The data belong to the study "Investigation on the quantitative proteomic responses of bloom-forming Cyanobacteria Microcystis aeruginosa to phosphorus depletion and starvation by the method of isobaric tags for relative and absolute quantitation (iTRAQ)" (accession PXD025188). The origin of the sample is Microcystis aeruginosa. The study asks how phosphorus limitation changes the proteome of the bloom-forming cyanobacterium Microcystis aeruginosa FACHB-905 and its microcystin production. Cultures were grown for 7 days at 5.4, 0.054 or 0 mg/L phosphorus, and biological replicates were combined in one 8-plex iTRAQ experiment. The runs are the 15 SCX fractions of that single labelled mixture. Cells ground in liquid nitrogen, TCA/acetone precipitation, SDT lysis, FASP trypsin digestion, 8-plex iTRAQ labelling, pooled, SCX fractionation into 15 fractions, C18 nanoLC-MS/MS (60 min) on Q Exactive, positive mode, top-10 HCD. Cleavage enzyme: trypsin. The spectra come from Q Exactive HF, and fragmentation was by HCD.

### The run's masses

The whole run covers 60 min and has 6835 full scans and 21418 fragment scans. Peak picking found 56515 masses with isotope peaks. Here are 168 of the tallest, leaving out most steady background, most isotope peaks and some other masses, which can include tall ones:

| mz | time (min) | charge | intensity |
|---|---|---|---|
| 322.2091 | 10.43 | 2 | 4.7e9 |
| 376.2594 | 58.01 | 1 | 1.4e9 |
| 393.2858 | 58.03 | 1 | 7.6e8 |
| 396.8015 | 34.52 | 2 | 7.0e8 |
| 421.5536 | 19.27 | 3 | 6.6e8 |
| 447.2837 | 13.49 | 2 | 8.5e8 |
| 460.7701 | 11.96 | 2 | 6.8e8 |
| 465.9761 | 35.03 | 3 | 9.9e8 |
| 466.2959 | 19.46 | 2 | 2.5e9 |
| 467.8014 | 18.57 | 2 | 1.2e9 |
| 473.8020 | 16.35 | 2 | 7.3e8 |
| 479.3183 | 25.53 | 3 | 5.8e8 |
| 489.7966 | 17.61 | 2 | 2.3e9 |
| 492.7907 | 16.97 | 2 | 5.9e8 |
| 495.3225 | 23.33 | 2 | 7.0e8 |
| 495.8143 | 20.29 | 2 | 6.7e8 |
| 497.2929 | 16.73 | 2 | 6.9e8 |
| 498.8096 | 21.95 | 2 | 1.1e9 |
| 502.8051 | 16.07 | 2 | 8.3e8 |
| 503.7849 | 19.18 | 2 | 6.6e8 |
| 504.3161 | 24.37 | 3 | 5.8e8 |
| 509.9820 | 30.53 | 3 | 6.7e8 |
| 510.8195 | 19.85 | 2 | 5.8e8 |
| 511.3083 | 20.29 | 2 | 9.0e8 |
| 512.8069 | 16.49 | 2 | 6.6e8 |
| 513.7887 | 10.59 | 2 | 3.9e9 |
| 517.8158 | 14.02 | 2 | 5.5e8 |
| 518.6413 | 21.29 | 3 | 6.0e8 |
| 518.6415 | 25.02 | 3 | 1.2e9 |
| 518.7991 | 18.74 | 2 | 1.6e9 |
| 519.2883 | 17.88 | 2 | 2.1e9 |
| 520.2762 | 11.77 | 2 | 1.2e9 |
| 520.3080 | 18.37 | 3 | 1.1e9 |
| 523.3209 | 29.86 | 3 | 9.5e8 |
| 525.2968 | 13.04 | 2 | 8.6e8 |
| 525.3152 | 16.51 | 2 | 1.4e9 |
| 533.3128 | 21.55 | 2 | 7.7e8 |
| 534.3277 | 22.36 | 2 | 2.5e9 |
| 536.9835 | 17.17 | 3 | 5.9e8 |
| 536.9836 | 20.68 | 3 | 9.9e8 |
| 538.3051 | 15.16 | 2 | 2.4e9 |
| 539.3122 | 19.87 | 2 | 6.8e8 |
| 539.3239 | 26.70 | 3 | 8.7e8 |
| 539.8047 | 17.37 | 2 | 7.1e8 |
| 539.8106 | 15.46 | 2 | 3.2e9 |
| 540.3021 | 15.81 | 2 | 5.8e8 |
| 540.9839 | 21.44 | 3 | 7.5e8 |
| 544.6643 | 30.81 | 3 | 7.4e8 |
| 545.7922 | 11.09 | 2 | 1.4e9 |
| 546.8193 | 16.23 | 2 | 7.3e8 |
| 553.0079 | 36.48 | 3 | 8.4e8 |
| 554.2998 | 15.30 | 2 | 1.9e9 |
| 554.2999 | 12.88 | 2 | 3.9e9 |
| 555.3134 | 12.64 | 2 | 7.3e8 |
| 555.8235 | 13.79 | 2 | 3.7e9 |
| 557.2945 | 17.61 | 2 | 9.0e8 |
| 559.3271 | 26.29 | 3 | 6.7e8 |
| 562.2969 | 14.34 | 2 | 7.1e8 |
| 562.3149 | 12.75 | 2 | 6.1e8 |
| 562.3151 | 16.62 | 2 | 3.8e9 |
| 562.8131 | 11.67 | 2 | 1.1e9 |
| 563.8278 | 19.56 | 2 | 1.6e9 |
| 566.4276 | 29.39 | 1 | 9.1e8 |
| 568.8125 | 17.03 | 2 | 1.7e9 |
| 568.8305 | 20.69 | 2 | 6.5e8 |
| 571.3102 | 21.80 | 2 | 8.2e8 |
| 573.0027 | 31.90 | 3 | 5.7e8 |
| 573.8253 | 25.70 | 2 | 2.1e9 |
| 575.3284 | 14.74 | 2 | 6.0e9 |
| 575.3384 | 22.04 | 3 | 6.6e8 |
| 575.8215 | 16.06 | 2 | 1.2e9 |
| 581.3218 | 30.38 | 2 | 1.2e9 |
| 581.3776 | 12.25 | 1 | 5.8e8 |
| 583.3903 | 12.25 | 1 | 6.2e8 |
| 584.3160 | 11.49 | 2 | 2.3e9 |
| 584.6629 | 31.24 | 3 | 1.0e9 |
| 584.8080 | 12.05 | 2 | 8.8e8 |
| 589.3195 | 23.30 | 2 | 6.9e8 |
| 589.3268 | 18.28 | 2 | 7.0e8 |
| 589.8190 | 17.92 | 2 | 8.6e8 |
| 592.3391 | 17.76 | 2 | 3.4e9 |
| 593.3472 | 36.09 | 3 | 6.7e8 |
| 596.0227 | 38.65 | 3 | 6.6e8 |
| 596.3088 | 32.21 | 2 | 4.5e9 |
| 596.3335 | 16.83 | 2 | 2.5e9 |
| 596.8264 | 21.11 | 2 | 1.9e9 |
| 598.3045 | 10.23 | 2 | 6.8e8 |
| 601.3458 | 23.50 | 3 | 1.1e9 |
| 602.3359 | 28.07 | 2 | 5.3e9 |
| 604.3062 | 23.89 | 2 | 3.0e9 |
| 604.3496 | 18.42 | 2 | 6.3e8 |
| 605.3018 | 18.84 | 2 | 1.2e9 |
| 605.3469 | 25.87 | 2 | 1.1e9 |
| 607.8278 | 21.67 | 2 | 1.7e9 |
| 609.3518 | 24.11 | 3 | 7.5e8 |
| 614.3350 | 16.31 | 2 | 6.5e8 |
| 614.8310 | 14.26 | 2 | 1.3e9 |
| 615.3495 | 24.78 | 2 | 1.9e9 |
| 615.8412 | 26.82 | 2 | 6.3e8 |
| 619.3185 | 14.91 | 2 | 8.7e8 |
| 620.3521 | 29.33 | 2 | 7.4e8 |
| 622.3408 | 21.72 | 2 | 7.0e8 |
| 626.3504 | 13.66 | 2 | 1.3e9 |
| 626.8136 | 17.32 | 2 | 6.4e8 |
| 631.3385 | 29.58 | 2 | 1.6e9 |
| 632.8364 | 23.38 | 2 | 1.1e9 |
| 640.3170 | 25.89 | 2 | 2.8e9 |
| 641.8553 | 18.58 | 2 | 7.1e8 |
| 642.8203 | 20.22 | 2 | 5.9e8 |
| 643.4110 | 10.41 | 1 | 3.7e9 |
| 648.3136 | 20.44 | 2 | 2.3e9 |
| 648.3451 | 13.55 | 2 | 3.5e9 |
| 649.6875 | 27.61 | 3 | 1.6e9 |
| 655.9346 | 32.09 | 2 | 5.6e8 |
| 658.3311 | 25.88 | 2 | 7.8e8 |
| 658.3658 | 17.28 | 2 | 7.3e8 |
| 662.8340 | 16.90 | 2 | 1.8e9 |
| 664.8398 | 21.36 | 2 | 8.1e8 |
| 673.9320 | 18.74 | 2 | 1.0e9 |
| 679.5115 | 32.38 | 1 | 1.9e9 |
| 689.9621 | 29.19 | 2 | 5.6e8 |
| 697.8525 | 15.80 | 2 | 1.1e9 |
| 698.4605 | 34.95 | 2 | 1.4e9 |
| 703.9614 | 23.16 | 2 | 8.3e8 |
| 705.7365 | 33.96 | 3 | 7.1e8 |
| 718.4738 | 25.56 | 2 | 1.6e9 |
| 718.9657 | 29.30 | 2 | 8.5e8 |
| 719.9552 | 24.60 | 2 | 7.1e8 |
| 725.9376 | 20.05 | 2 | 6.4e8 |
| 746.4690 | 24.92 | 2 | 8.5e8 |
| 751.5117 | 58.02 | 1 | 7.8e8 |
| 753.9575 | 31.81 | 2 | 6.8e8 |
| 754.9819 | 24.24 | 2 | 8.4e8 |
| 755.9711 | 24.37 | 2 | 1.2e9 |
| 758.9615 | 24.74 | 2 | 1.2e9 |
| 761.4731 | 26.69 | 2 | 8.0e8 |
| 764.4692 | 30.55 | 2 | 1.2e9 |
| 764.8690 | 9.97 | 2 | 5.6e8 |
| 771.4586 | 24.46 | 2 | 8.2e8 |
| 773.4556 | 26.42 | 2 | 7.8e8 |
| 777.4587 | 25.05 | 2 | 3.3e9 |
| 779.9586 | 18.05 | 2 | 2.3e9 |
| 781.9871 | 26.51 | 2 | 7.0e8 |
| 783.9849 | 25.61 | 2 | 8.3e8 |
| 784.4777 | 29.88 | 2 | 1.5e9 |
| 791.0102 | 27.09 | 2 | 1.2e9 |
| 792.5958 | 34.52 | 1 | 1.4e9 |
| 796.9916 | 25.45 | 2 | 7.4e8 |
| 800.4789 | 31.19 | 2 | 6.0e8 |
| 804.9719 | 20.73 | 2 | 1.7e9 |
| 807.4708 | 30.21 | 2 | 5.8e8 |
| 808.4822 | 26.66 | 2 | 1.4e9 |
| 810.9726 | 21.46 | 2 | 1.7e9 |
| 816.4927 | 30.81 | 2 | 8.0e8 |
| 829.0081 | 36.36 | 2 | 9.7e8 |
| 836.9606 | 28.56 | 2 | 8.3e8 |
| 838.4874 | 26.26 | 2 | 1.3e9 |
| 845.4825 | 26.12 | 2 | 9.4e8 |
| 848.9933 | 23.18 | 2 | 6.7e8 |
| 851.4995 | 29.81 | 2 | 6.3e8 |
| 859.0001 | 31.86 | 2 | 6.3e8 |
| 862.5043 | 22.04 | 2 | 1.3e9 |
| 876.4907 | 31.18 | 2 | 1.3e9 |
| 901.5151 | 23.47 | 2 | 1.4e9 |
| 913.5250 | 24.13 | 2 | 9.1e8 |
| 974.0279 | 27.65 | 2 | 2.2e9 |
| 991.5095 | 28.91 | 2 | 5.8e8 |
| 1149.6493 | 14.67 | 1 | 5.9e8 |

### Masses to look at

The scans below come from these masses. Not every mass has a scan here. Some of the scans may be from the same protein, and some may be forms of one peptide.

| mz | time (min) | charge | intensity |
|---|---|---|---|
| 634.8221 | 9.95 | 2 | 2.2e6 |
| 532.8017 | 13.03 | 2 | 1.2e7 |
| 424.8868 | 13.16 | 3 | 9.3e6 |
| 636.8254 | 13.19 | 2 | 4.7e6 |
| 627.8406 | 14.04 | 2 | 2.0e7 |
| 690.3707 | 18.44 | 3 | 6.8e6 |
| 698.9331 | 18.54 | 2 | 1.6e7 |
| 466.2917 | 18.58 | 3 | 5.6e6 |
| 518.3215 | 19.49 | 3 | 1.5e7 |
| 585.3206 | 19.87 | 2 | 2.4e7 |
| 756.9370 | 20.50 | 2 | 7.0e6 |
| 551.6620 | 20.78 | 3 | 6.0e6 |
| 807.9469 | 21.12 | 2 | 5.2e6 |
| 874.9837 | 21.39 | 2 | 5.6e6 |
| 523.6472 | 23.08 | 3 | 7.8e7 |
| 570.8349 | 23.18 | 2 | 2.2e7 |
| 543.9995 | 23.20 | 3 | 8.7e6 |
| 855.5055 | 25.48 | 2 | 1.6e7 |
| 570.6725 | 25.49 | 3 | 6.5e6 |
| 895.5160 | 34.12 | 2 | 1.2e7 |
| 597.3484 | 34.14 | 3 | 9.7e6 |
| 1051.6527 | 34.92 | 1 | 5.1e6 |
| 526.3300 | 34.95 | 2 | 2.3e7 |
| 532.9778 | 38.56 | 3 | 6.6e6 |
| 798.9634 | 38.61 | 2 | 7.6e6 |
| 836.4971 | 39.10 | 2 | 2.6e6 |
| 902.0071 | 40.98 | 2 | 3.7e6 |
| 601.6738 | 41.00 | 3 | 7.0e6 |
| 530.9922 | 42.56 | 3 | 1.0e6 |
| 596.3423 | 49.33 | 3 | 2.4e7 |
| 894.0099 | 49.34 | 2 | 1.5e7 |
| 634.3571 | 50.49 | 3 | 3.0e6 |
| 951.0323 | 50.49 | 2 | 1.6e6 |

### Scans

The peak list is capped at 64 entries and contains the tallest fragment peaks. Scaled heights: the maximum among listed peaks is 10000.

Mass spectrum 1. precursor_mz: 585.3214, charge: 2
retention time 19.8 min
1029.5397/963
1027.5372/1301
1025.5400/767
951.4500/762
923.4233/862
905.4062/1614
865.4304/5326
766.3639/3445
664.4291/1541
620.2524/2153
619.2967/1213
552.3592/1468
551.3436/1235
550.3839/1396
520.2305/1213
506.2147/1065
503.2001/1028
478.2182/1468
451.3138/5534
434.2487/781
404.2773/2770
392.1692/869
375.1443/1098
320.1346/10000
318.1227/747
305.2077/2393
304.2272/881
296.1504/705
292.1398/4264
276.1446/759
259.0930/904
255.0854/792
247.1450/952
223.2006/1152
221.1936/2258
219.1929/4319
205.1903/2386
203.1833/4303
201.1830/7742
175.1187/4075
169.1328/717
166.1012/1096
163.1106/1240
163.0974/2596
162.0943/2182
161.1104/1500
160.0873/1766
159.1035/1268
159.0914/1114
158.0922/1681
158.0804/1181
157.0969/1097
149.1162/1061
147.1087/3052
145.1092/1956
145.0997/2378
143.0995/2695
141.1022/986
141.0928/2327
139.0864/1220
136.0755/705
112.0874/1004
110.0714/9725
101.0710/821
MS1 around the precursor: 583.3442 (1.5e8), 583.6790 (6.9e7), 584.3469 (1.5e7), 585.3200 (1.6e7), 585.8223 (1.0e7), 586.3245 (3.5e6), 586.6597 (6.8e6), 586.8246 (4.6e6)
Top hit: (+304.21)-VFVQGC(+57.02)R
Confidence in the match: 80%
Also possible: none found
From: NADH dehydrogenase subunit 5 (ndhF1, B0JLM9), if the peptide is right
Peak labels:
* 175.1187 = y1
* 392.1692 = y3
* 520.2305 = y4
* 619.2967 = y5
* 766.3639 = y6
* 404.2773 = b1
* 551.3436 = b2
* 158.0922 = y1-NH3
* 318.1227 = y2-NH3
* 375.1443 = y3-NH3
* 503.2001 = y4-NH3
* 101.0710 = imm Q
* 112.0874 = imm R-NH3

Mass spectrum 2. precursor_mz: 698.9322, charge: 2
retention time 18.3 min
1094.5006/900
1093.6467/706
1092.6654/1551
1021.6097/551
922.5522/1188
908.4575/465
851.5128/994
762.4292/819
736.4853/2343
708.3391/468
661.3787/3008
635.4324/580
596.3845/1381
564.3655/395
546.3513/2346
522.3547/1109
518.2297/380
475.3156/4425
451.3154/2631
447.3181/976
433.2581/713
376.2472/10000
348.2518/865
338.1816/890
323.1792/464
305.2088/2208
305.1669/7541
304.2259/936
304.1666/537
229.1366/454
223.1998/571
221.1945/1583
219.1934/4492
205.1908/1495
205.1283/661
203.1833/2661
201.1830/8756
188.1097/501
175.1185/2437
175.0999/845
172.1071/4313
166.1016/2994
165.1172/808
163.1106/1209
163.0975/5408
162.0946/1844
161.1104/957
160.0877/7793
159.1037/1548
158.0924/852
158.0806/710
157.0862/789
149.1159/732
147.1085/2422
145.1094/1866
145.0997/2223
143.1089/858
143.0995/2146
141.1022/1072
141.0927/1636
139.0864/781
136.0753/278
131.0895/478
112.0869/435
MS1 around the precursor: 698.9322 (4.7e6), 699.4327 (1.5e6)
Top hit: (+304.21)-AVAN(+0.98)TLAK(+304.21)
Confidence in the match: 99%
Also possible: none found
From: Dihydrolipoamide acetyltransferase component of pyruvate dehydrogenase complex (MAE_59640, B0JJ78)
Peak labels:
* 451.3154 = y1
* 522.3547 = y2
* 635.4324 = y3
* 736.4853 = y4
* 851.5128 = y5
* 922.5522 = y6
* 1021.6097 = y7
* 376.2472 = b1
* 475.3156 = b2
* 546.3513 = b3
* 661.3787 = b4
* 762.4292 = b5
* 348.2518 = a1
* 447.3181 = a2
* 305.2088 = tag ion

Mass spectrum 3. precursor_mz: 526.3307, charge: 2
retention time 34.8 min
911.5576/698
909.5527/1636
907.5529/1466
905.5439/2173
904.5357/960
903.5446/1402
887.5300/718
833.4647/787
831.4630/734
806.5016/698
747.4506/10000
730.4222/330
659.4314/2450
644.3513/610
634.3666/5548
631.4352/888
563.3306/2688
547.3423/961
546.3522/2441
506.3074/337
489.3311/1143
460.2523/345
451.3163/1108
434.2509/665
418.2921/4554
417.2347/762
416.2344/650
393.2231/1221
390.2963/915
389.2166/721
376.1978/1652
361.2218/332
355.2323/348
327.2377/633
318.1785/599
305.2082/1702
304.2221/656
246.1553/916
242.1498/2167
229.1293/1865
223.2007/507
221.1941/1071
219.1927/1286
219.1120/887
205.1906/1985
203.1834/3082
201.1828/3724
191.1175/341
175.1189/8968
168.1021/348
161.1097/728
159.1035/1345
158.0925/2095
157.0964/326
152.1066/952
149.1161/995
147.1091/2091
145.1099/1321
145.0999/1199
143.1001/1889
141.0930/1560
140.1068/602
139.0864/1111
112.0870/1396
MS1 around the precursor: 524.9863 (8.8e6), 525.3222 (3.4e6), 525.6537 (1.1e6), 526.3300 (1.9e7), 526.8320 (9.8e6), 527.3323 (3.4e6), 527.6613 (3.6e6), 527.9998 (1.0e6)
Top hit: (+304.21)-IAGLFAR
Confidence in the match: 99%
Also possible: none found
From: Acetolactate synthase small subunit (ilvN, B0JVP1)
Peak labels:
* 175.1189 = y1
* 246.1553 = y2
* 393.2231 = y3
* 506.3074 = y4
* 563.3306 = y5
* 634.3666 = y6
* 418.2921 = b1
* 489.3311 = b2
* 546.3522 = b3
* 659.4314 = b4
* 806.5016 = b5
* 158.0925 = y1-NH3
* 229.1293 = y2-NH3
* 376.1978 = y3-NH3
* 390.2963 = a1
* 242.1498 = int(AGL)
* 318.1785 = int(GLF)
* 389.2166 = int(AGLF)
* 112.0870 = imm R-NH3

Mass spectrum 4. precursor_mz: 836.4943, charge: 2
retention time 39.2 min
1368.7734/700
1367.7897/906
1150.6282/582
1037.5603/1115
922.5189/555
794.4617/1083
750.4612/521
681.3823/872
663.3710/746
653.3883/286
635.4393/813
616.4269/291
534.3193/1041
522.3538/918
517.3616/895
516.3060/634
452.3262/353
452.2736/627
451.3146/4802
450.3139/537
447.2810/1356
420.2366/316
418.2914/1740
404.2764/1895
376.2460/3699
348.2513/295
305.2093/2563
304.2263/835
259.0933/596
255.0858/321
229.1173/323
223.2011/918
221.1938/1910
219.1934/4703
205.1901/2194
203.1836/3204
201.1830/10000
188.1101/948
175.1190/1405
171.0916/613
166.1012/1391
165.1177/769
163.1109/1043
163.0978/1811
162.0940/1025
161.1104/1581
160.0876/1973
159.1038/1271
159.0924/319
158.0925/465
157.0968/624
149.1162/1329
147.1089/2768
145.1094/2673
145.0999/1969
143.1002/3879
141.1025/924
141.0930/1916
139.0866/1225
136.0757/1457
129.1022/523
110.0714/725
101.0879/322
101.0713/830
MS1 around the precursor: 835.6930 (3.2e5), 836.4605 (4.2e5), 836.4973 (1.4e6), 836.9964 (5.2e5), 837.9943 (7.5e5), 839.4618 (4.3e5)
Top hit: (+304.21)-AASFLQDLAK(+304.21)
Confidence in the match: 99%
Also possible: none found
From: Dihydrolipoamide acetyltransferase component of pyruvate dehydrogenase complex (MAE_59640, B0JJ78)
Peak labels:
* 451.3146 = y1
* 522.3538 = y2
* 635.4393 = y3
* 750.4612 = y4
* 376.2460 = b1
* 447.2810 = b2
* 534.3193 = b3
* 681.3823 = b4
* 794.4617 = b5
* 922.5189 = b6
* 1037.5603 = b7
* 1150.6282 = b8
* 516.3060 = b3-H2O
* 663.3710 = b4-H2O
* 348.2513 = a1
* 653.3883 = a4
* 101.0713 = imm Q
* 305.2093 = tag ion

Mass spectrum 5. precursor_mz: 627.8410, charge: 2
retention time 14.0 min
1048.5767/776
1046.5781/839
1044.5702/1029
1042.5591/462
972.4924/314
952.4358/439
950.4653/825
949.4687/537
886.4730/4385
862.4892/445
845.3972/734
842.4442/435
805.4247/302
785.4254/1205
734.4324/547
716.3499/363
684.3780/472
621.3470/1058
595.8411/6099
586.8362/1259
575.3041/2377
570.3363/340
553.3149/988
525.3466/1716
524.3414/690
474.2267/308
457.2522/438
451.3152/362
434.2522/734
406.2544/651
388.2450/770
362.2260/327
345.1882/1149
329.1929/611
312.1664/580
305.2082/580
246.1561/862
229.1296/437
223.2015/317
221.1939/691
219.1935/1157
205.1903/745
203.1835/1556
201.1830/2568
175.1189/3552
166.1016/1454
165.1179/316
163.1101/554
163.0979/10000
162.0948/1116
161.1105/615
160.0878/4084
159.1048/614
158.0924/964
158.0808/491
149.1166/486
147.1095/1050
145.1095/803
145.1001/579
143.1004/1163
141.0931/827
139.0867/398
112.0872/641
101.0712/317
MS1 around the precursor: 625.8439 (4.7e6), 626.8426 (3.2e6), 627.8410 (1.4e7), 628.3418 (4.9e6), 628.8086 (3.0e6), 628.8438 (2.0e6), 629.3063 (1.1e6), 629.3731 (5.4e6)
Top hit: (+304.21)-TTNLQM(+15.99)AR
Confidence in the match: 90%
Also possible: none found
From: Lipoprotein (MAE_56780, B0JHT8)
Peak labels:
* 175.1189 = y1
* 246.1561 = y2
* 406.2544 = b1
* 621.3470 = b3
* 734.4324 = b4
* 862.4892 = b5
* 158.0924 = y1-NH3
* 229.1296 = y2-NH3
* 329.1929 = y3-CH4SO
* 457.2522 = y4-CH4SO
* 570.3363 = y5-CH4SO
* 684.3780 = y6-CH4SO
* 785.4254 = y7-CH4SO
* 595.8411 = parent-CH4SO^2+
* 101.0712 = imm Q
* 112.0872 = imm R-NH3

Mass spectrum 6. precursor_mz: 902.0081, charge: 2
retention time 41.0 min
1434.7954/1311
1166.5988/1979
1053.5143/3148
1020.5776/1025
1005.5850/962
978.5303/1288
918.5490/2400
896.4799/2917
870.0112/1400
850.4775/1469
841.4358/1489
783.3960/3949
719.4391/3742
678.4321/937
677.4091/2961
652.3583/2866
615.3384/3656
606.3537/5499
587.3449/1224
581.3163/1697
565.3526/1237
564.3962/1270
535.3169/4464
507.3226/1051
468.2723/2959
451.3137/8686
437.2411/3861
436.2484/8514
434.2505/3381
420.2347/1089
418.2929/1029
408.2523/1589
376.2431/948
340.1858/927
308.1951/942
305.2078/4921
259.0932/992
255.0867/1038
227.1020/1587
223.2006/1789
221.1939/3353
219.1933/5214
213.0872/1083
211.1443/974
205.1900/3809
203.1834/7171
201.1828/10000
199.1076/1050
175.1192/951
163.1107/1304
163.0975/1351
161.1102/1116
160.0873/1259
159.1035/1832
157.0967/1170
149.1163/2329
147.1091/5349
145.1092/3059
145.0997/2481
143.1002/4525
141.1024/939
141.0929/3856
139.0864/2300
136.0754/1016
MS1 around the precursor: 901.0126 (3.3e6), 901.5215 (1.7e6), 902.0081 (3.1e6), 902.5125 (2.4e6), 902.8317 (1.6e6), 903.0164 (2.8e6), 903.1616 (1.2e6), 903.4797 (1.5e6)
Top hit: (+304.21)-MVAIMQM(+15.99)LNK(+304.21)
Confidence in the match: 99%
Also possible: none found
From: Acetolactate synthase small subunit (ilvN, B0JVP1)
Peak labels:
* 451.3137 = y1
* 565.3526 = y2
* 678.4321 = y3
* 436.2484 = b1
* 535.3169 = b2
* 606.3537 = b3
* 719.4391 = b4
* 850.4775 = b5
* 978.5303 = b6
* 1020.5776 = y6-CH4SO
* 408.2523 = a1
* 507.3226 = a2
* 305.2078 = tag ion

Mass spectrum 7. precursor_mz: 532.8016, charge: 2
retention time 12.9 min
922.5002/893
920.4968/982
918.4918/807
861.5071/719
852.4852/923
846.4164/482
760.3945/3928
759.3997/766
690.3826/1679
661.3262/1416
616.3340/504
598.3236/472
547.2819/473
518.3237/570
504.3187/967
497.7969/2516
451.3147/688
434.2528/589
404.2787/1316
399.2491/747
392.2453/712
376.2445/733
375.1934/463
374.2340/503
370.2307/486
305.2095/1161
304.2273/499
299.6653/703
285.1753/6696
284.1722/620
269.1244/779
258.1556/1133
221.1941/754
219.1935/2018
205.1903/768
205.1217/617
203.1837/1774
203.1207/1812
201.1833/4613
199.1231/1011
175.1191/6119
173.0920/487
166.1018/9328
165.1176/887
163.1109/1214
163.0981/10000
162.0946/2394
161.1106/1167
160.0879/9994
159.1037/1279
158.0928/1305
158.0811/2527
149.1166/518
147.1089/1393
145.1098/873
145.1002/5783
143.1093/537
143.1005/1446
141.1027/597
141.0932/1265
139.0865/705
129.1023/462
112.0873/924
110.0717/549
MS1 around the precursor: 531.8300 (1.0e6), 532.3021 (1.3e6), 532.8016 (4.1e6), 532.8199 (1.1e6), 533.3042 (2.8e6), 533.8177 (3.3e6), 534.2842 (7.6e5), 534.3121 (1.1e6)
Top hit: (+304.21)-VNATAER
Confidence in the match: 90%
Also possible: none found
From: Acetolactate synthase small subunit (ilvN, B0JVP1)
Peak labels:
* 175.1191 = y1
* 375.1934 = y3
* 547.2819 = y5
* 661.3262 = y6
* 404.2787 = b1
* 518.3237 = b2
* 158.0928 = y1-NH3
* 112.0873 = imm R-NH3
* 305.2095 = tag ion

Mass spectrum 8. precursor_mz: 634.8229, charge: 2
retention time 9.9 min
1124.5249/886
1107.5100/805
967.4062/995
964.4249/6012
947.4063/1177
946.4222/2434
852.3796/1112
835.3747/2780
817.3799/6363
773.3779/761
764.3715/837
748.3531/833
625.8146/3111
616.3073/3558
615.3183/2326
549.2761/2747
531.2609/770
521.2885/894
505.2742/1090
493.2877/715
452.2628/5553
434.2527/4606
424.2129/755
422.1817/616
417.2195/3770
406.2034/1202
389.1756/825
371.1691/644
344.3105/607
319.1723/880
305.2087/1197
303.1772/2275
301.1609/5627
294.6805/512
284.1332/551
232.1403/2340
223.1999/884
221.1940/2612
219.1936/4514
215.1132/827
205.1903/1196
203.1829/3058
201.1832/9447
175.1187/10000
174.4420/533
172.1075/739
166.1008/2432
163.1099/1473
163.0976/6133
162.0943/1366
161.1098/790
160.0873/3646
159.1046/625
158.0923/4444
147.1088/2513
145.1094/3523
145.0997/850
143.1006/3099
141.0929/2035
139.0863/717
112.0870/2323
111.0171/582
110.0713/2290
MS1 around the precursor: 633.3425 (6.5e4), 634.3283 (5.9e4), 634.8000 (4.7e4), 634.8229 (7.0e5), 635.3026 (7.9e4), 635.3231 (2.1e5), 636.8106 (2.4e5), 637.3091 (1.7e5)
Top hit: (+304.21)-ESN(+0.98)QVSSGR
Confidence in the match: 80%
Also possible: (+304.21)-ESNQ(+0.98)VSSGR, probability 20%
From: Lipoprotein (MAE_56780, B0JHT8)
Peak labels (top candidate):
* 175.1187 = y1
* 232.1403 = y2
* 319.1723 = y3
* 406.2034 = y4
* 505.2742 = y5
* 748.3531 = y7
* 434.2527 = b1
* 521.2885 = b2
* 764.3715 = b4
* 158.0923 = y1-NH3
* 215.1132 = y2-NH3
* 301.1609 = y3-H2O
* 389.1756 = y4-NH3
* 615.3183 = y6-H2O
* 616.3073 = y6-NH3
* 817.3799 = y8-H2O
* 493.2877 = a2
* 625.8146 = parent-H2O^2+
* 112.0870 = imm R-NH3

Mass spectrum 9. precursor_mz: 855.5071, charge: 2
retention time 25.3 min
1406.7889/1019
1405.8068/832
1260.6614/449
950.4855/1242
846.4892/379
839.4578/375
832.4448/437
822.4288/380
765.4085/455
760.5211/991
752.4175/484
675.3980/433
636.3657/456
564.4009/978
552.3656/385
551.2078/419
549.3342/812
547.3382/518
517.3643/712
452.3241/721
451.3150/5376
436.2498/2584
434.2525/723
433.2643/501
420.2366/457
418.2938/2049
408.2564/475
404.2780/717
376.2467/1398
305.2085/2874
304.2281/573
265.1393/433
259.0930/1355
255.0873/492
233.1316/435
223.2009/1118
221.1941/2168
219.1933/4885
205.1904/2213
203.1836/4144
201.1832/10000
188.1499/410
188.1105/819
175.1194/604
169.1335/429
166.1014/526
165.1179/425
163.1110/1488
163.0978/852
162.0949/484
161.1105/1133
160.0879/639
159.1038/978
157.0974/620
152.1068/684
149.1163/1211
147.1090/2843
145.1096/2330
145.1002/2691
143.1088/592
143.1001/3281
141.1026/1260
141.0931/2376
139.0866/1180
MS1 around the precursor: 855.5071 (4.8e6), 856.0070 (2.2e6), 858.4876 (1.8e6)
Top hit: (+304.21)-MLSEGQPVLK(+304.21)
Confidence in the match: 99%
Also possible: none found
From: Transglutaminase-like domain-containing protein (MAE_05380, B0JP49)
Peak labels:
* 451.3150 = y1
* 564.4009 = y2
* 760.5211 = y4
* 436.2498 = b1
* 549.3342 = b2
* 636.3657 = b3
* 765.4085 = b4
* 822.4288 = b5
* 950.4855 = b6
* 408.2564 = a1
* 305.2085 = tag ion

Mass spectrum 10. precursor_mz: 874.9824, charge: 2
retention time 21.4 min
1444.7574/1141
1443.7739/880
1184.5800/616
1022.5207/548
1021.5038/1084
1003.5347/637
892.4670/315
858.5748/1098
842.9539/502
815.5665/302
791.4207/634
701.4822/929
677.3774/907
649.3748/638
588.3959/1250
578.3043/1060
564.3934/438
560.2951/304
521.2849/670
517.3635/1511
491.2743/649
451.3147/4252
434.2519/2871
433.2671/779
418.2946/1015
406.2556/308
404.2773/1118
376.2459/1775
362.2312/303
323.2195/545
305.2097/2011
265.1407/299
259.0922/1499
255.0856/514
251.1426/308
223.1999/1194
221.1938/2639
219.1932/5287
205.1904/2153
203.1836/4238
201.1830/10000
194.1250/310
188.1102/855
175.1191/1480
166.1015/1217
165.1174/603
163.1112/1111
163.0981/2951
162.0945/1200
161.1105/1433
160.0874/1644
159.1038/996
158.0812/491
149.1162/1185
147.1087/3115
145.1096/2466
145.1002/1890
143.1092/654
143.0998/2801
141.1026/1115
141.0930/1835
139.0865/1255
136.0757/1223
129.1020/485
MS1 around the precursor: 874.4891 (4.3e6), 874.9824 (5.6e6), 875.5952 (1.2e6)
Top hit: (+304.21)-ESGVNTEYLK(+304.21) isolated at M+1
Confidence in the match: 99%
Also possible: none found
From: Acetolactate synthase small subunit (ilvN, B0JVP1)
Peak labels:
* 451.3147 = y1
* 564.3934 = y2
* 434.2519 = b1
* 521.2849 = b2
* 578.3043 = b3
* 677.3774 = b4
* 791.4207 = b5
* 892.4670 = b6
* 1021.5038 = b7
* 1184.5800 = b8
* 560.2951 = b3-H2O
* 406.2556 = a1
* 649.3748 = a4
* 136.0757 = imm Y
* 305.2097 = tag ion

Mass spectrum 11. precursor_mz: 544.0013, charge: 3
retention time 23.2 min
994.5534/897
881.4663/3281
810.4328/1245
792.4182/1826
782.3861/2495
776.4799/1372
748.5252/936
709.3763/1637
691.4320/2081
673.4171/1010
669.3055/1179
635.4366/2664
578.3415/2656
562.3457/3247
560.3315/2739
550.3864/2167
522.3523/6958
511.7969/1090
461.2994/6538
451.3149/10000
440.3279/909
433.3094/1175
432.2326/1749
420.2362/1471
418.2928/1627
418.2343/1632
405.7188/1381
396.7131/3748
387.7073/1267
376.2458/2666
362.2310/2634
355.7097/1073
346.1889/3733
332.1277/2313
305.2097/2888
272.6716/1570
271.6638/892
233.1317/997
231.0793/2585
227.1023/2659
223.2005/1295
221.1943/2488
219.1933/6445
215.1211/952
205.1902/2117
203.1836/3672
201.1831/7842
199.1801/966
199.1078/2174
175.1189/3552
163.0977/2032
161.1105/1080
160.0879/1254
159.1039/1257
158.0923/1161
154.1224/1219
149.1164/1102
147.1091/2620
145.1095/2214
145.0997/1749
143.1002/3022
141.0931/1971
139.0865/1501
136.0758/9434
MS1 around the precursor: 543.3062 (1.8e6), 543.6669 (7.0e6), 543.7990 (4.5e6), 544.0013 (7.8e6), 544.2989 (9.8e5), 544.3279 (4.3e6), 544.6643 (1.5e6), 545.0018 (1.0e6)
Top hit: (+304.21)-GVTM(+15.99)TALLAK(+304.21) isolated at M+1
Confidence in the match: 99%
Also possible: none found
From: Dihydrolipoamide acetyltransferase component of pyruvate dehydrogenase complex (MAE_59640, B0JJ78)
Peak labels:
* 451.3149 = y1
* 522.3523 = y2
* 635.4366 = y3
* 748.5252 = y4
* 362.2310 = b1
* 461.2994 = b2
* 562.3457 = b3
* 709.3763 = b4
* 810.4328 = b5
* 881.4663 = b6
* 994.5534 = b7
* 792.4182 = b5-H2O
* 433.3094 = a2
* 305.2097 = tag ion

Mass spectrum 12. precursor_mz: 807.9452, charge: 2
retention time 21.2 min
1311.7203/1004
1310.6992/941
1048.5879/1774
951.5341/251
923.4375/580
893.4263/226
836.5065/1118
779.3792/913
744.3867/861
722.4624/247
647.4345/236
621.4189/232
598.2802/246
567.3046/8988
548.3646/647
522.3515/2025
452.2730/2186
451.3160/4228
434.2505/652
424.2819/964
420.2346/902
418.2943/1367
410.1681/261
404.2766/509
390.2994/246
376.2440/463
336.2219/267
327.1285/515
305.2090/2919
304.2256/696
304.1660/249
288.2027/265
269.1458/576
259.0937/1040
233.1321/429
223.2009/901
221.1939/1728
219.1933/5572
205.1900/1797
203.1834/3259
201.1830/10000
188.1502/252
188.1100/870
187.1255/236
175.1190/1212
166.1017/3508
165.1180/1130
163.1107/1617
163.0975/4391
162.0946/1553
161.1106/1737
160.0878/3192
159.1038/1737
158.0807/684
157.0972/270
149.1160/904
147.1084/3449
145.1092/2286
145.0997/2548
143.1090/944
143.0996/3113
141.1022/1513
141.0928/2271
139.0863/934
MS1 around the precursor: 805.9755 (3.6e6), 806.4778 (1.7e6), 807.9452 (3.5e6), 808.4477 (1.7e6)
Top hit: (+304.21)-FDPN(+0.98)NTVAK(+304.21)
Confidence in the match: 99%
Also possible: none found
From: Photosystem I assembly related protein Ycf37 (ycf37, B0JT75)
Peak labels:
* 451.3160 = y1
* 522.3515 = y2
* 621.4189 = y3
* 722.4624 = y4
* 836.5065 = y5
* 951.5341 = y6
* 1048.5879 = y7
* 452.2730 = b1
* 567.3046 = b2
* 779.3792 = b4
* 893.4263 = b5
* 424.2819 = a1
* 327.1285 = int(PN(+0.98)N)
* 598.2802 = int(PN(+0.98)NTVA)
* 305.2090 = tag ion

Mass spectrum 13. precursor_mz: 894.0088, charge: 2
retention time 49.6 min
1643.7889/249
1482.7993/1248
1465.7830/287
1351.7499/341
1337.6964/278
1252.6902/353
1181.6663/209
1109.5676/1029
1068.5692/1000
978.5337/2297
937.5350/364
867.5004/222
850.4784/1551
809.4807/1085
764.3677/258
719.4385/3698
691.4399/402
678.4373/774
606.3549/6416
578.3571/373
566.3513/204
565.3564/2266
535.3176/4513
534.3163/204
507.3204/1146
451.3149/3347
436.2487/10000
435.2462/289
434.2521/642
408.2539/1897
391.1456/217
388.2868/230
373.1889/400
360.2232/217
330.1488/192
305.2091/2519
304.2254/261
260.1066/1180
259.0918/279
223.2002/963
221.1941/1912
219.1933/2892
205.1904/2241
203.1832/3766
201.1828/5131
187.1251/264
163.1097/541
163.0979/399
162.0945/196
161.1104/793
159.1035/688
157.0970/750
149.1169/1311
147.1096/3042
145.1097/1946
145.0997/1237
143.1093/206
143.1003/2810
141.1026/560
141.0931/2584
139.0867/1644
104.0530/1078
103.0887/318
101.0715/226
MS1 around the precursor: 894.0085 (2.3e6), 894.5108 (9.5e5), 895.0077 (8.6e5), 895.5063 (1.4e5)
Compared with scan 6, this peptide measures about 16.00 Da lighter. The peaks in common include scan 6's b2, b3, b4, b5, b6, y1, y2 and y3.
Top hit: (+304.21)-MVAIMQMLNK(+304.21)
Confidence in the match: 99%
Also possible: none found
From: Acetolactate synthase small subunit (ilvN, B0JVP1)
Peak labels:
* 451.3149 = y1
* 565.3564 = y2
* 678.4373 = y3
* 809.4807 = y4
* 937.5350 = y5
* 1068.5692 = y6
* 1181.6663 = y7
* 1252.6902 = y8
* 1351.7499 = y9
* 436.2487 = b1
* 535.3176 = b2
* 606.3549 = b3
* 719.4385 = b4
* 850.4784 = b5
* 978.5337 = b6
* 1109.5676 = b7
* 408.2539 = a1
* 507.3204 = a2
* 578.3571 = a3
* 691.4399 = a4
* 260.1066 = int(MQ)
* 373.1889 = int(IMQ)
* 391.1456 = int(MQM)
* 101.0715 = imm Q
* 104.0530 = imm M
* 305.2091 = tag ion

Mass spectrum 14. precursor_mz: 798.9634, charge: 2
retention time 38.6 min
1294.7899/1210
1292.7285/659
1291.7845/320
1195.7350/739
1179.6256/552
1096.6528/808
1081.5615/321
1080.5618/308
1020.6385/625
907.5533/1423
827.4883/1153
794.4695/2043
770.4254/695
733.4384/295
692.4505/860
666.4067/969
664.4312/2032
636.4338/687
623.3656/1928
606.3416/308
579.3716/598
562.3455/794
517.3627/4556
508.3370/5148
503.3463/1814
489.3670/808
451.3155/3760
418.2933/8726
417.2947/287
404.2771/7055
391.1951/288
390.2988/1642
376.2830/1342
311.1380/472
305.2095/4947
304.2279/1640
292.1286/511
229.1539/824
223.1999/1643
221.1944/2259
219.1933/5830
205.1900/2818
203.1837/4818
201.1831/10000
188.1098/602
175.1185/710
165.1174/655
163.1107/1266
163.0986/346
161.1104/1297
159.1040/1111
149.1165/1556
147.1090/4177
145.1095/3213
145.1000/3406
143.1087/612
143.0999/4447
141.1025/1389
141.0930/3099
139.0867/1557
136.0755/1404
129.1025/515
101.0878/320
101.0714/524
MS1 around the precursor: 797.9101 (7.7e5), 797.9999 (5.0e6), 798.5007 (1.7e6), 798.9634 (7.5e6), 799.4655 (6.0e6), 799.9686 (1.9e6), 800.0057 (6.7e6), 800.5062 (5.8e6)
Top hit: (+304.21)-LVFYFN(+0.98)GK(+304.21)
Confidence in the match: 99%
Also possible: none found
From: Cytochrome D ubiquinol oxidase subunit II (MAE_58980, B0JJ12)
Peak labels:
* 451.3155 = y1
* 508.3370 = y2
* 623.3656 = y3
* 770.4254 = y4
* 1080.5618 = y6
* 1179.6256 = y7
* 418.2933 = b1
* 517.3627 = b2
* 664.4312 = b3
* 827.4883 = b4
* 606.3416 = y3-NH3
* 390.2988 = a1
* 489.3670 = a2
* 636.4338 = a3
* 136.0755 = imm Y
* 305.2095 = tag ion
* 1081.5615 = y6 M+1

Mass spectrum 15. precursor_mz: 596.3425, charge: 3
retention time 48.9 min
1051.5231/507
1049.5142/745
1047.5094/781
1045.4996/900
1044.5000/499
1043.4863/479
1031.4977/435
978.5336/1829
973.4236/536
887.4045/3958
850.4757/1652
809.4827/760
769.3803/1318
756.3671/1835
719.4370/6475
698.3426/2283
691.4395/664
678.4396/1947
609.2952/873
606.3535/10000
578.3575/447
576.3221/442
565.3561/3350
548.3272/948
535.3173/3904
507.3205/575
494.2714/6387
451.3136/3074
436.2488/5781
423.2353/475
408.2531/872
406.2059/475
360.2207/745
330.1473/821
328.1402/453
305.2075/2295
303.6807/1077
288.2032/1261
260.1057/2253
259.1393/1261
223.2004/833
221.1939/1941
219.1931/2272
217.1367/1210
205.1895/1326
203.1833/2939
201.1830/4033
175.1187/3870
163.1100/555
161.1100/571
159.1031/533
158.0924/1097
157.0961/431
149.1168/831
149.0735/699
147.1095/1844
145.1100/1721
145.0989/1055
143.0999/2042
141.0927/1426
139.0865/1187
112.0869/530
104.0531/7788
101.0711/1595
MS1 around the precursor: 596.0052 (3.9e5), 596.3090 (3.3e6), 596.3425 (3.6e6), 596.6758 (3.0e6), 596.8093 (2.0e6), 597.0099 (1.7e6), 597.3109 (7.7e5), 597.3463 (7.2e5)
Same neutral mass as scan 13, in a different charge state. The peaks in common include scan 13's b3, b4, b5, b6, y1, y2, y3 and y4.
Top hit: (+304.21)-MVAIMQMLNK(+304.21)
Confidence in the match: 99%
Also possible: none found
From: Acetolactate synthase small subunit (ilvN, B0JVP1)
Peak labels:
* 451.3136 = y1
* 565.3561 = y2
* 678.4396 = y3
* 809.4827 = y4
* 436.2488 = b1
* 535.3173 = b2
* 606.3535 = b3
* 719.4370 = b4
* 850.4757 = b5
* 978.5336 = b6
* 548.3272 = y2-NH3
* 408.2531 = a1
* 507.3205 = a2
* 578.3575 = a3
* 691.4395 = a4
* 260.1057 = int(MQ)
* 101.0711 = imm Q
* 104.0531 = imm M
* 305.2075 = tag ion

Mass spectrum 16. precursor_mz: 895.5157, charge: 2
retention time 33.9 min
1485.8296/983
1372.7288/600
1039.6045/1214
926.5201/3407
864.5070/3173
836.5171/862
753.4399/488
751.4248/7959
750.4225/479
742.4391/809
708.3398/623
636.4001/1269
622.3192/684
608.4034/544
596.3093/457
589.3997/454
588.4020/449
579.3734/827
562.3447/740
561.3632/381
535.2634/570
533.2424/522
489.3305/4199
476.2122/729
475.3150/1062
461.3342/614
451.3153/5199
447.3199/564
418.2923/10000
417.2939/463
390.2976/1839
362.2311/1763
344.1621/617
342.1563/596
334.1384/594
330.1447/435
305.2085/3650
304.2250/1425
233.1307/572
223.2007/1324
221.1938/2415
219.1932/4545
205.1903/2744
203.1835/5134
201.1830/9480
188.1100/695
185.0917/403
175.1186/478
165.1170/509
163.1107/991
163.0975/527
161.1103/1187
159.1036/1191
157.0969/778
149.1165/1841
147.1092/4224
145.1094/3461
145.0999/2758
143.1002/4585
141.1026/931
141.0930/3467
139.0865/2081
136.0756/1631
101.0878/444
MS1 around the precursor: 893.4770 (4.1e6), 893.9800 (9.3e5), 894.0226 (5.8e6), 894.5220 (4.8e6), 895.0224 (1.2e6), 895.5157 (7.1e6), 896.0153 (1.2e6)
Top hit: (+304.21)-LAFDLPSYQK(+304.21)
Confidence in the match: 99%
Also possible: none found
From: Uncharacterized protein (MAE_31870, B0JLI5)
Peak labels:
* 451.3153 = y1
* 579.3734 = y2
* 742.4391 = y3
* 926.5201 = y5
* 1039.6045 = y6
* 1372.7288 = y9
* 418.2923 = b1
* 489.3305 = b2
* 636.4001 = b3
* 751.4248 = b4
* 864.5070 = b5
* 561.3632 = y2-H2O
* 562.3447 = y2-NH3
* 390.2976 = a1
* 461.3342 = a2
* 608.4034 = a3
* 836.5171 = a5
* 334.1384 = int(AFD)
* 476.2122 = int(PSYQ)
* 136.0756 = imm Y
* 305.2085 = tag ion

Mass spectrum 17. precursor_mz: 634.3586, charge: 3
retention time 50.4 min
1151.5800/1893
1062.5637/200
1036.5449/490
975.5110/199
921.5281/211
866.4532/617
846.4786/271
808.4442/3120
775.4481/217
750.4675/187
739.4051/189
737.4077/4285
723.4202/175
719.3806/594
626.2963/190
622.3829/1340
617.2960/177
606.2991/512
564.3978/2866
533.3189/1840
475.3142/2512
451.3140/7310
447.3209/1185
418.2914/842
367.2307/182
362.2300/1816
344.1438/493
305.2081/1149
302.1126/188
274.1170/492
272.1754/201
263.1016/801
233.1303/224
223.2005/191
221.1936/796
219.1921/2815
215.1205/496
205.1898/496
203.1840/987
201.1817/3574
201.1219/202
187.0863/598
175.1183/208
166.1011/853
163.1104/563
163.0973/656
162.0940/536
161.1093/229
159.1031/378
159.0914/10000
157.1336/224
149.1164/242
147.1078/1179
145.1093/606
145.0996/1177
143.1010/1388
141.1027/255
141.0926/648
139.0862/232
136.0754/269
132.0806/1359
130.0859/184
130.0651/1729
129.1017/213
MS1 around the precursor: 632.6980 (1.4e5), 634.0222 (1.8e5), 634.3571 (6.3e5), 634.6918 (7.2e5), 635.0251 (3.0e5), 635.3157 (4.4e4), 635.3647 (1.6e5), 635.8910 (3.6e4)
Top hit: (+304.21)-GLFDALDDWLK(+304.21)
Confidence in the match: 99%
Also possible: none found
From: Photosystem II D2 protein (psbD1, B0JR69)
Peak labels:
* 451.3140 = y1
* 564.3978 = y2
* 362.2300 = b1
* 475.3142 = b2
* 622.3829 = b3
* 737.4077 = b4
* 808.4442 = b5
* 921.5281 = b6
* 1036.5449 = b7
* 1151.5800 = b8
* 367.2307 = y3-NH3^2+
* 447.3209 = a2
* 263.1016 = int(FD)
* 274.1170 = int(DW-CO)
* 302.1126 = int(DW)
* 344.1438 = int(LDD)
* 159.0914 = imm W
* 305.2081 = tag ion

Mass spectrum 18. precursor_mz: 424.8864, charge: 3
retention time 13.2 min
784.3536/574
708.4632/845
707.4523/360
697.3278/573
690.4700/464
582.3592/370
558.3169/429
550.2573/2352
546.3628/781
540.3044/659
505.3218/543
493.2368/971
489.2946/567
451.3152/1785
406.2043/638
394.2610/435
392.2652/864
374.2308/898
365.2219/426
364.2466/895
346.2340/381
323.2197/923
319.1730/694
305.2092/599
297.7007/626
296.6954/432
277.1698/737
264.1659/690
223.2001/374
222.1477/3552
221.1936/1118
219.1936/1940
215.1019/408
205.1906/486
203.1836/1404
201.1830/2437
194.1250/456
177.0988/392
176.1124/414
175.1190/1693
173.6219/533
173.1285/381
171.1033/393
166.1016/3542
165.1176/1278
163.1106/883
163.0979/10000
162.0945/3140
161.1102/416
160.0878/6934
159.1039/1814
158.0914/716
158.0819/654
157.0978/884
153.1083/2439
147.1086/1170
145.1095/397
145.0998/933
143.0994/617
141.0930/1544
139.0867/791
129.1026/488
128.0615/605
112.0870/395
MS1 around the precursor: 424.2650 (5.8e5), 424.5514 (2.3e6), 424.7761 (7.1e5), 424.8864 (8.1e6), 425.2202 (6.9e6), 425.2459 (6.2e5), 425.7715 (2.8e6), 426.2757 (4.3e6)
Top hit: (+304.21)-SPSFGSSGSR
Confidence in the match: 95%
Also possible: none found
From: Lipoprotein (MAE_56780, B0JHT8)
Peak labels:
* 175.1190 = y1
* 319.1730 = y3
* 160.0878 = y3^2+
* 406.2043 = y4
* 493.2368 = y5
* 550.2573 = y6
* 697.3278 = y7
* 784.3536 = y8
* 489.2946 = b2
* 158.0914 = y1-NH3
* 558.3169 = b3-H2O
* 364.2466 = a1
* 112.0870 = imm R-NH3

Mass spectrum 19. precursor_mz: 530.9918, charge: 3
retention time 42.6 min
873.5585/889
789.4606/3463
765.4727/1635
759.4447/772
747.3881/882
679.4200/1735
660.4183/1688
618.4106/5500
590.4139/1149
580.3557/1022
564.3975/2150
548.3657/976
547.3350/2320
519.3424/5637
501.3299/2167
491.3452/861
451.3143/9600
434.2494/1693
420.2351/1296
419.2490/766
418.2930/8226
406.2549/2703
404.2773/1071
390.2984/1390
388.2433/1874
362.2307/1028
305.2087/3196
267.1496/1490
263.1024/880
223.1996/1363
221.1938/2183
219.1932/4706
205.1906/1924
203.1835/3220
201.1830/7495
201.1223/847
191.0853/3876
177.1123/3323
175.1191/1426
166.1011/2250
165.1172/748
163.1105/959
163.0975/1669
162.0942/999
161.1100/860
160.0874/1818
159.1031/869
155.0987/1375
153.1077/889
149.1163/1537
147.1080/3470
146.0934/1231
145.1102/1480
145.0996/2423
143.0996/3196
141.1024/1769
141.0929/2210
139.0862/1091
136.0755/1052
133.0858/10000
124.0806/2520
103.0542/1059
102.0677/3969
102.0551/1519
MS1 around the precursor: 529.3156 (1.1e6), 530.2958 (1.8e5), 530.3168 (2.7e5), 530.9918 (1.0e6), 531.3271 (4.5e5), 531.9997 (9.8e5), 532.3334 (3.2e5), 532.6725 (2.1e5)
Top hit: not identified

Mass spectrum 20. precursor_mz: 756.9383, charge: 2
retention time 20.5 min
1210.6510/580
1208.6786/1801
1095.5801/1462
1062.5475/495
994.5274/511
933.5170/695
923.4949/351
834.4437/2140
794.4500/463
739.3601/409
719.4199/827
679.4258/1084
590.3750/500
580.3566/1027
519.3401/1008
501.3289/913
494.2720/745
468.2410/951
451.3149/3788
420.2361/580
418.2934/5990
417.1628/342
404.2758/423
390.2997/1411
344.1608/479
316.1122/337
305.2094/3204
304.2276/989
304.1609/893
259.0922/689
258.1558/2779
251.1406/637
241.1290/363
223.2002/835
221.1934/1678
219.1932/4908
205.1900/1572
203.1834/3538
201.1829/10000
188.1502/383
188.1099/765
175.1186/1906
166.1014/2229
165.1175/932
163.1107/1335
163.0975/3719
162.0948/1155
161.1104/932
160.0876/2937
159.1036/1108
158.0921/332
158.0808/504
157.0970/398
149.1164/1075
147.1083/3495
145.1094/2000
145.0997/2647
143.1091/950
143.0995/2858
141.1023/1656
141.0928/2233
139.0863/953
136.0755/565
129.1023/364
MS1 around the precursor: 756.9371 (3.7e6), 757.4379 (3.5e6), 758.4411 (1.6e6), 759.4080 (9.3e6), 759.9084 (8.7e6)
Top hit: (+304.21)-ITAEDVEK(+304.21)
Confidence in the match: 99%
Also possible: none found
From: Dihydrolipoamide acetyltransferase component of pyruvate dehydrogenase complex (MAE_59640, B0JJ78)
Peak labels:
* 451.3149 = y1
* 580.3566 = y2
* 679.4258 = y3
* 794.4500 = y4
* 923.4949 = y5
* 994.5274 = y6
* 1095.5801 = y7
* 418.2934 = b1
* 519.3401 = b2
* 590.3750 = b3
* 719.4199 = b4
* 834.4437 = b5
* 933.5170 = b6
* 1062.5475 = b7
* 501.3289 = b2-H2O
* 390.2997 = a1
* 316.1122 = int(AED)
* 305.2094 = tag ion

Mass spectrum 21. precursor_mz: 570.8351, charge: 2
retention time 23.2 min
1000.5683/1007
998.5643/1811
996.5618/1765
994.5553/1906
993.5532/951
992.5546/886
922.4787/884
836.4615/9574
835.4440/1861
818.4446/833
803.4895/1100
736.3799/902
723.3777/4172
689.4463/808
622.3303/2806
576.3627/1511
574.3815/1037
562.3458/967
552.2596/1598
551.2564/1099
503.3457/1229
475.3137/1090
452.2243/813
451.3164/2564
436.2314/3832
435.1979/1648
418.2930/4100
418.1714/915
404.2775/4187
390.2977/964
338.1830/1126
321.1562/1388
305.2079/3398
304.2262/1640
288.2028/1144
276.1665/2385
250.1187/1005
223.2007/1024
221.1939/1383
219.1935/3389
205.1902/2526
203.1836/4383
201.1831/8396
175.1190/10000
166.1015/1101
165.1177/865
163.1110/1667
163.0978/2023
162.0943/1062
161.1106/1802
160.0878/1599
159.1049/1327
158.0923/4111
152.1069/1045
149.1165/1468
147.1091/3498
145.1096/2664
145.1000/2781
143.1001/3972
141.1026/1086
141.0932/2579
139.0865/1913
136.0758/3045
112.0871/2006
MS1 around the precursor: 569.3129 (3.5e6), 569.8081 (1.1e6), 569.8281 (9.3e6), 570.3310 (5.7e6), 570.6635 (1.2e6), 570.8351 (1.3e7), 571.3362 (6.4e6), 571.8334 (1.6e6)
Top hit: (+304.21)-LTGLNYR
Confidence in the match: 99%
Also possible: none found
From: Sulfatase-modifying factor enzyme-like domain-containing protein (MAE_23970, B0JH67)
Peak labels:
* 175.1190 = y1
* 338.1830 = y2
* 452.2243 = y3
* 622.3303 = y5
* 723.3777 = y6
* 418.2930 = b1
* 576.3627 = b3
* 689.4463 = b4
* 803.4895 = b5
* 158.0923 = y1-NH3
* 321.1562 = y2-NH3
* 435.1979 = y3-NH3
* 390.2977 = a1
* 112.0871 = imm R-NH3
* 136.0758 = imm Y

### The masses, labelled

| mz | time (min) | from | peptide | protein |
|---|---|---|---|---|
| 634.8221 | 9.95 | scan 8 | (+304.21)-ESN(+0.98)QVSSGR (site uncertain) | Lipoprotein (B0JHT8) |
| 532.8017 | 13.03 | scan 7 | (+304.21)-VNATAER | ilvN |
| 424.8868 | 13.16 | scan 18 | (+304.21)-SPSFGSSGSR | Lipoprotein (B0JHT8) |
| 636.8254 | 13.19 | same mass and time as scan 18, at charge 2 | (+304.21)-SPSFGSSGSR | Lipoprotein (B0JHT8) |
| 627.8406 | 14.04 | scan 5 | (+304.21)-TTNLQM(+15.99)AR | Lipoprotein (B0JHT8) |
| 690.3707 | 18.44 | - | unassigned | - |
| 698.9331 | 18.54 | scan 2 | (+304.21)-AVAN(+0.98)TLAK(+304.21) | Dihydrolipoamide acetyltransferase component of pyruvate dehydrogenase complex (B0JJ78) |
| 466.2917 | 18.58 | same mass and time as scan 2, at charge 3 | (+304.21)-AVAN(+0.98)TLAK(+304.21) | Dihydrolipoamide acetyltransferase component of pyruvate dehydrogenase complex (B0JJ78) |
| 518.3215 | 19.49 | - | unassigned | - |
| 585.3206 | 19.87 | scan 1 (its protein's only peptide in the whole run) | (+304.21)-VFVQGC(+57.02)R (uncertain) | ndhF1, if the peptide is right (rests on one peptide) |
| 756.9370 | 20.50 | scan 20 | (+304.21)-ITAEDVEK(+304.21) | Dihydrolipoamide acetyltransferase component of pyruvate dehydrogenase complex (B0JJ78) |
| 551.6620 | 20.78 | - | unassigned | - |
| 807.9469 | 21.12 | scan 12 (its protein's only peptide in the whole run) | (+304.21)-FDPN(+0.98)NTVAK(+304.21) | ycf37 (rests on one peptide) |
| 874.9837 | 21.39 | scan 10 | (+304.21)-ESGVNTEYLK(+304.21) isolated at M+1 | ilvN |
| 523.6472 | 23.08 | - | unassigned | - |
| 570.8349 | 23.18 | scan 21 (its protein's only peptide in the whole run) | (+304.21)-LTGLNYR | Sulfatase-modifying factor enzyme-like domain-containing protein (B0JH67) (rests on one peptide) |
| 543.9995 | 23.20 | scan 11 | (+304.21)-GVTM(+15.99)TALLAK(+304.21) isolated at M+1 | Dihydrolipoamide acetyltransferase component of pyruvate dehydrogenase complex (B0JJ78) |
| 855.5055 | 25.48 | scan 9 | (+304.21)-MLSEGQPVLK(+304.21) | Transglutaminase-like domain-containing protein (B0JP49) |
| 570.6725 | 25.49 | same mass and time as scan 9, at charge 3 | (+304.21)-MLSEGQPVLK(+304.21) | Transglutaminase-like domain-containing protein (B0JP49) |
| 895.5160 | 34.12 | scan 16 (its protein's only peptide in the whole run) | (+304.21)-LAFDLPSYQK(+304.21) | Uncharacterized protein (B0JLI5) (rests on one peptide) |
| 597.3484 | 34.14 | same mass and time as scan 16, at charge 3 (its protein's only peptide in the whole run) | (+304.21)-LAFDLPSYQK(+304.21) | Uncharacterized protein (B0JLI5) (rests on one peptide) |
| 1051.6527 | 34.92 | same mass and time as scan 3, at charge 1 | (+304.21)-IAGLFAR | ilvN |
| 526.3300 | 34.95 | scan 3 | (+304.21)-IAGLFAR | ilvN |
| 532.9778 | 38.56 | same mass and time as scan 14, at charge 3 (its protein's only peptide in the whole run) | (+304.21)-LVFYFN(+0.98)GK(+304.21) | Cytochrome D ubiquinol oxidase subunit II (B0JJ12) (rests on one peptide) |
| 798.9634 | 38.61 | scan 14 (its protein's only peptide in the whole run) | (+304.21)-LVFYFN(+0.98)GK(+304.21) | Cytochrome D ubiquinol oxidase subunit II (B0JJ12) (rests on one peptide) |
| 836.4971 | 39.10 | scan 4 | (+304.21)-AASFLQDLAK(+304.21) | Dihydrolipoamide acetyltransferase component of pyruvate dehydrogenase complex (B0JJ78) |
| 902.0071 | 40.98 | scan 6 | (+304.21)-MVAIMQM(+15.99)LNK(+304.21) | ilvN |
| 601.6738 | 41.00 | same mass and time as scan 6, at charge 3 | (+304.21)-MVAIMQM(+15.99)LNK(+304.21) | ilvN |
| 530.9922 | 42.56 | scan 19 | unassigned | - |
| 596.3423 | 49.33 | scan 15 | (+304.21)-MVAIMQMLNK(+304.21) | ilvN |
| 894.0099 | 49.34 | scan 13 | (+304.21)-MVAIMQMLNK(+304.21) | ilvN |
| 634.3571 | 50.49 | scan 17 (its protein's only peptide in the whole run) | (+304.21)-GLFDALDDWLK(+304.21) | psbD1 (rests on one peptide) |
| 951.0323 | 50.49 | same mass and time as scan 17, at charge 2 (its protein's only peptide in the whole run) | (+304.21)-GLFDALDDWLK(+304.21) | psbD1 (rests on one peptide) |

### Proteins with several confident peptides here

- Scans 2, 4, 11 and 20: 4 peptides of Dihydrolipoamide acetyltransferase component of pyruvate dehydrogenase complex (MAE_59640, B0JJ78). These scans cover residues 153-160, 244-261 and 399-408 of its 419 residues.
- Scans 3, 6, 7, 10, 13 and 15: 4 peptides of Acetolactate synthase small subunit (ilvN, B0JVP1). These scans cover residues 19-25, 91-97, 131-140 and 157-166 of its 174 residues.
- Scans 5, 8 and 18: 3 peptides of Lipoprotein (MAE_56780, B0JHT8). These scans cover residues 41-49, 81-88 and 265-274 of its 290 residues.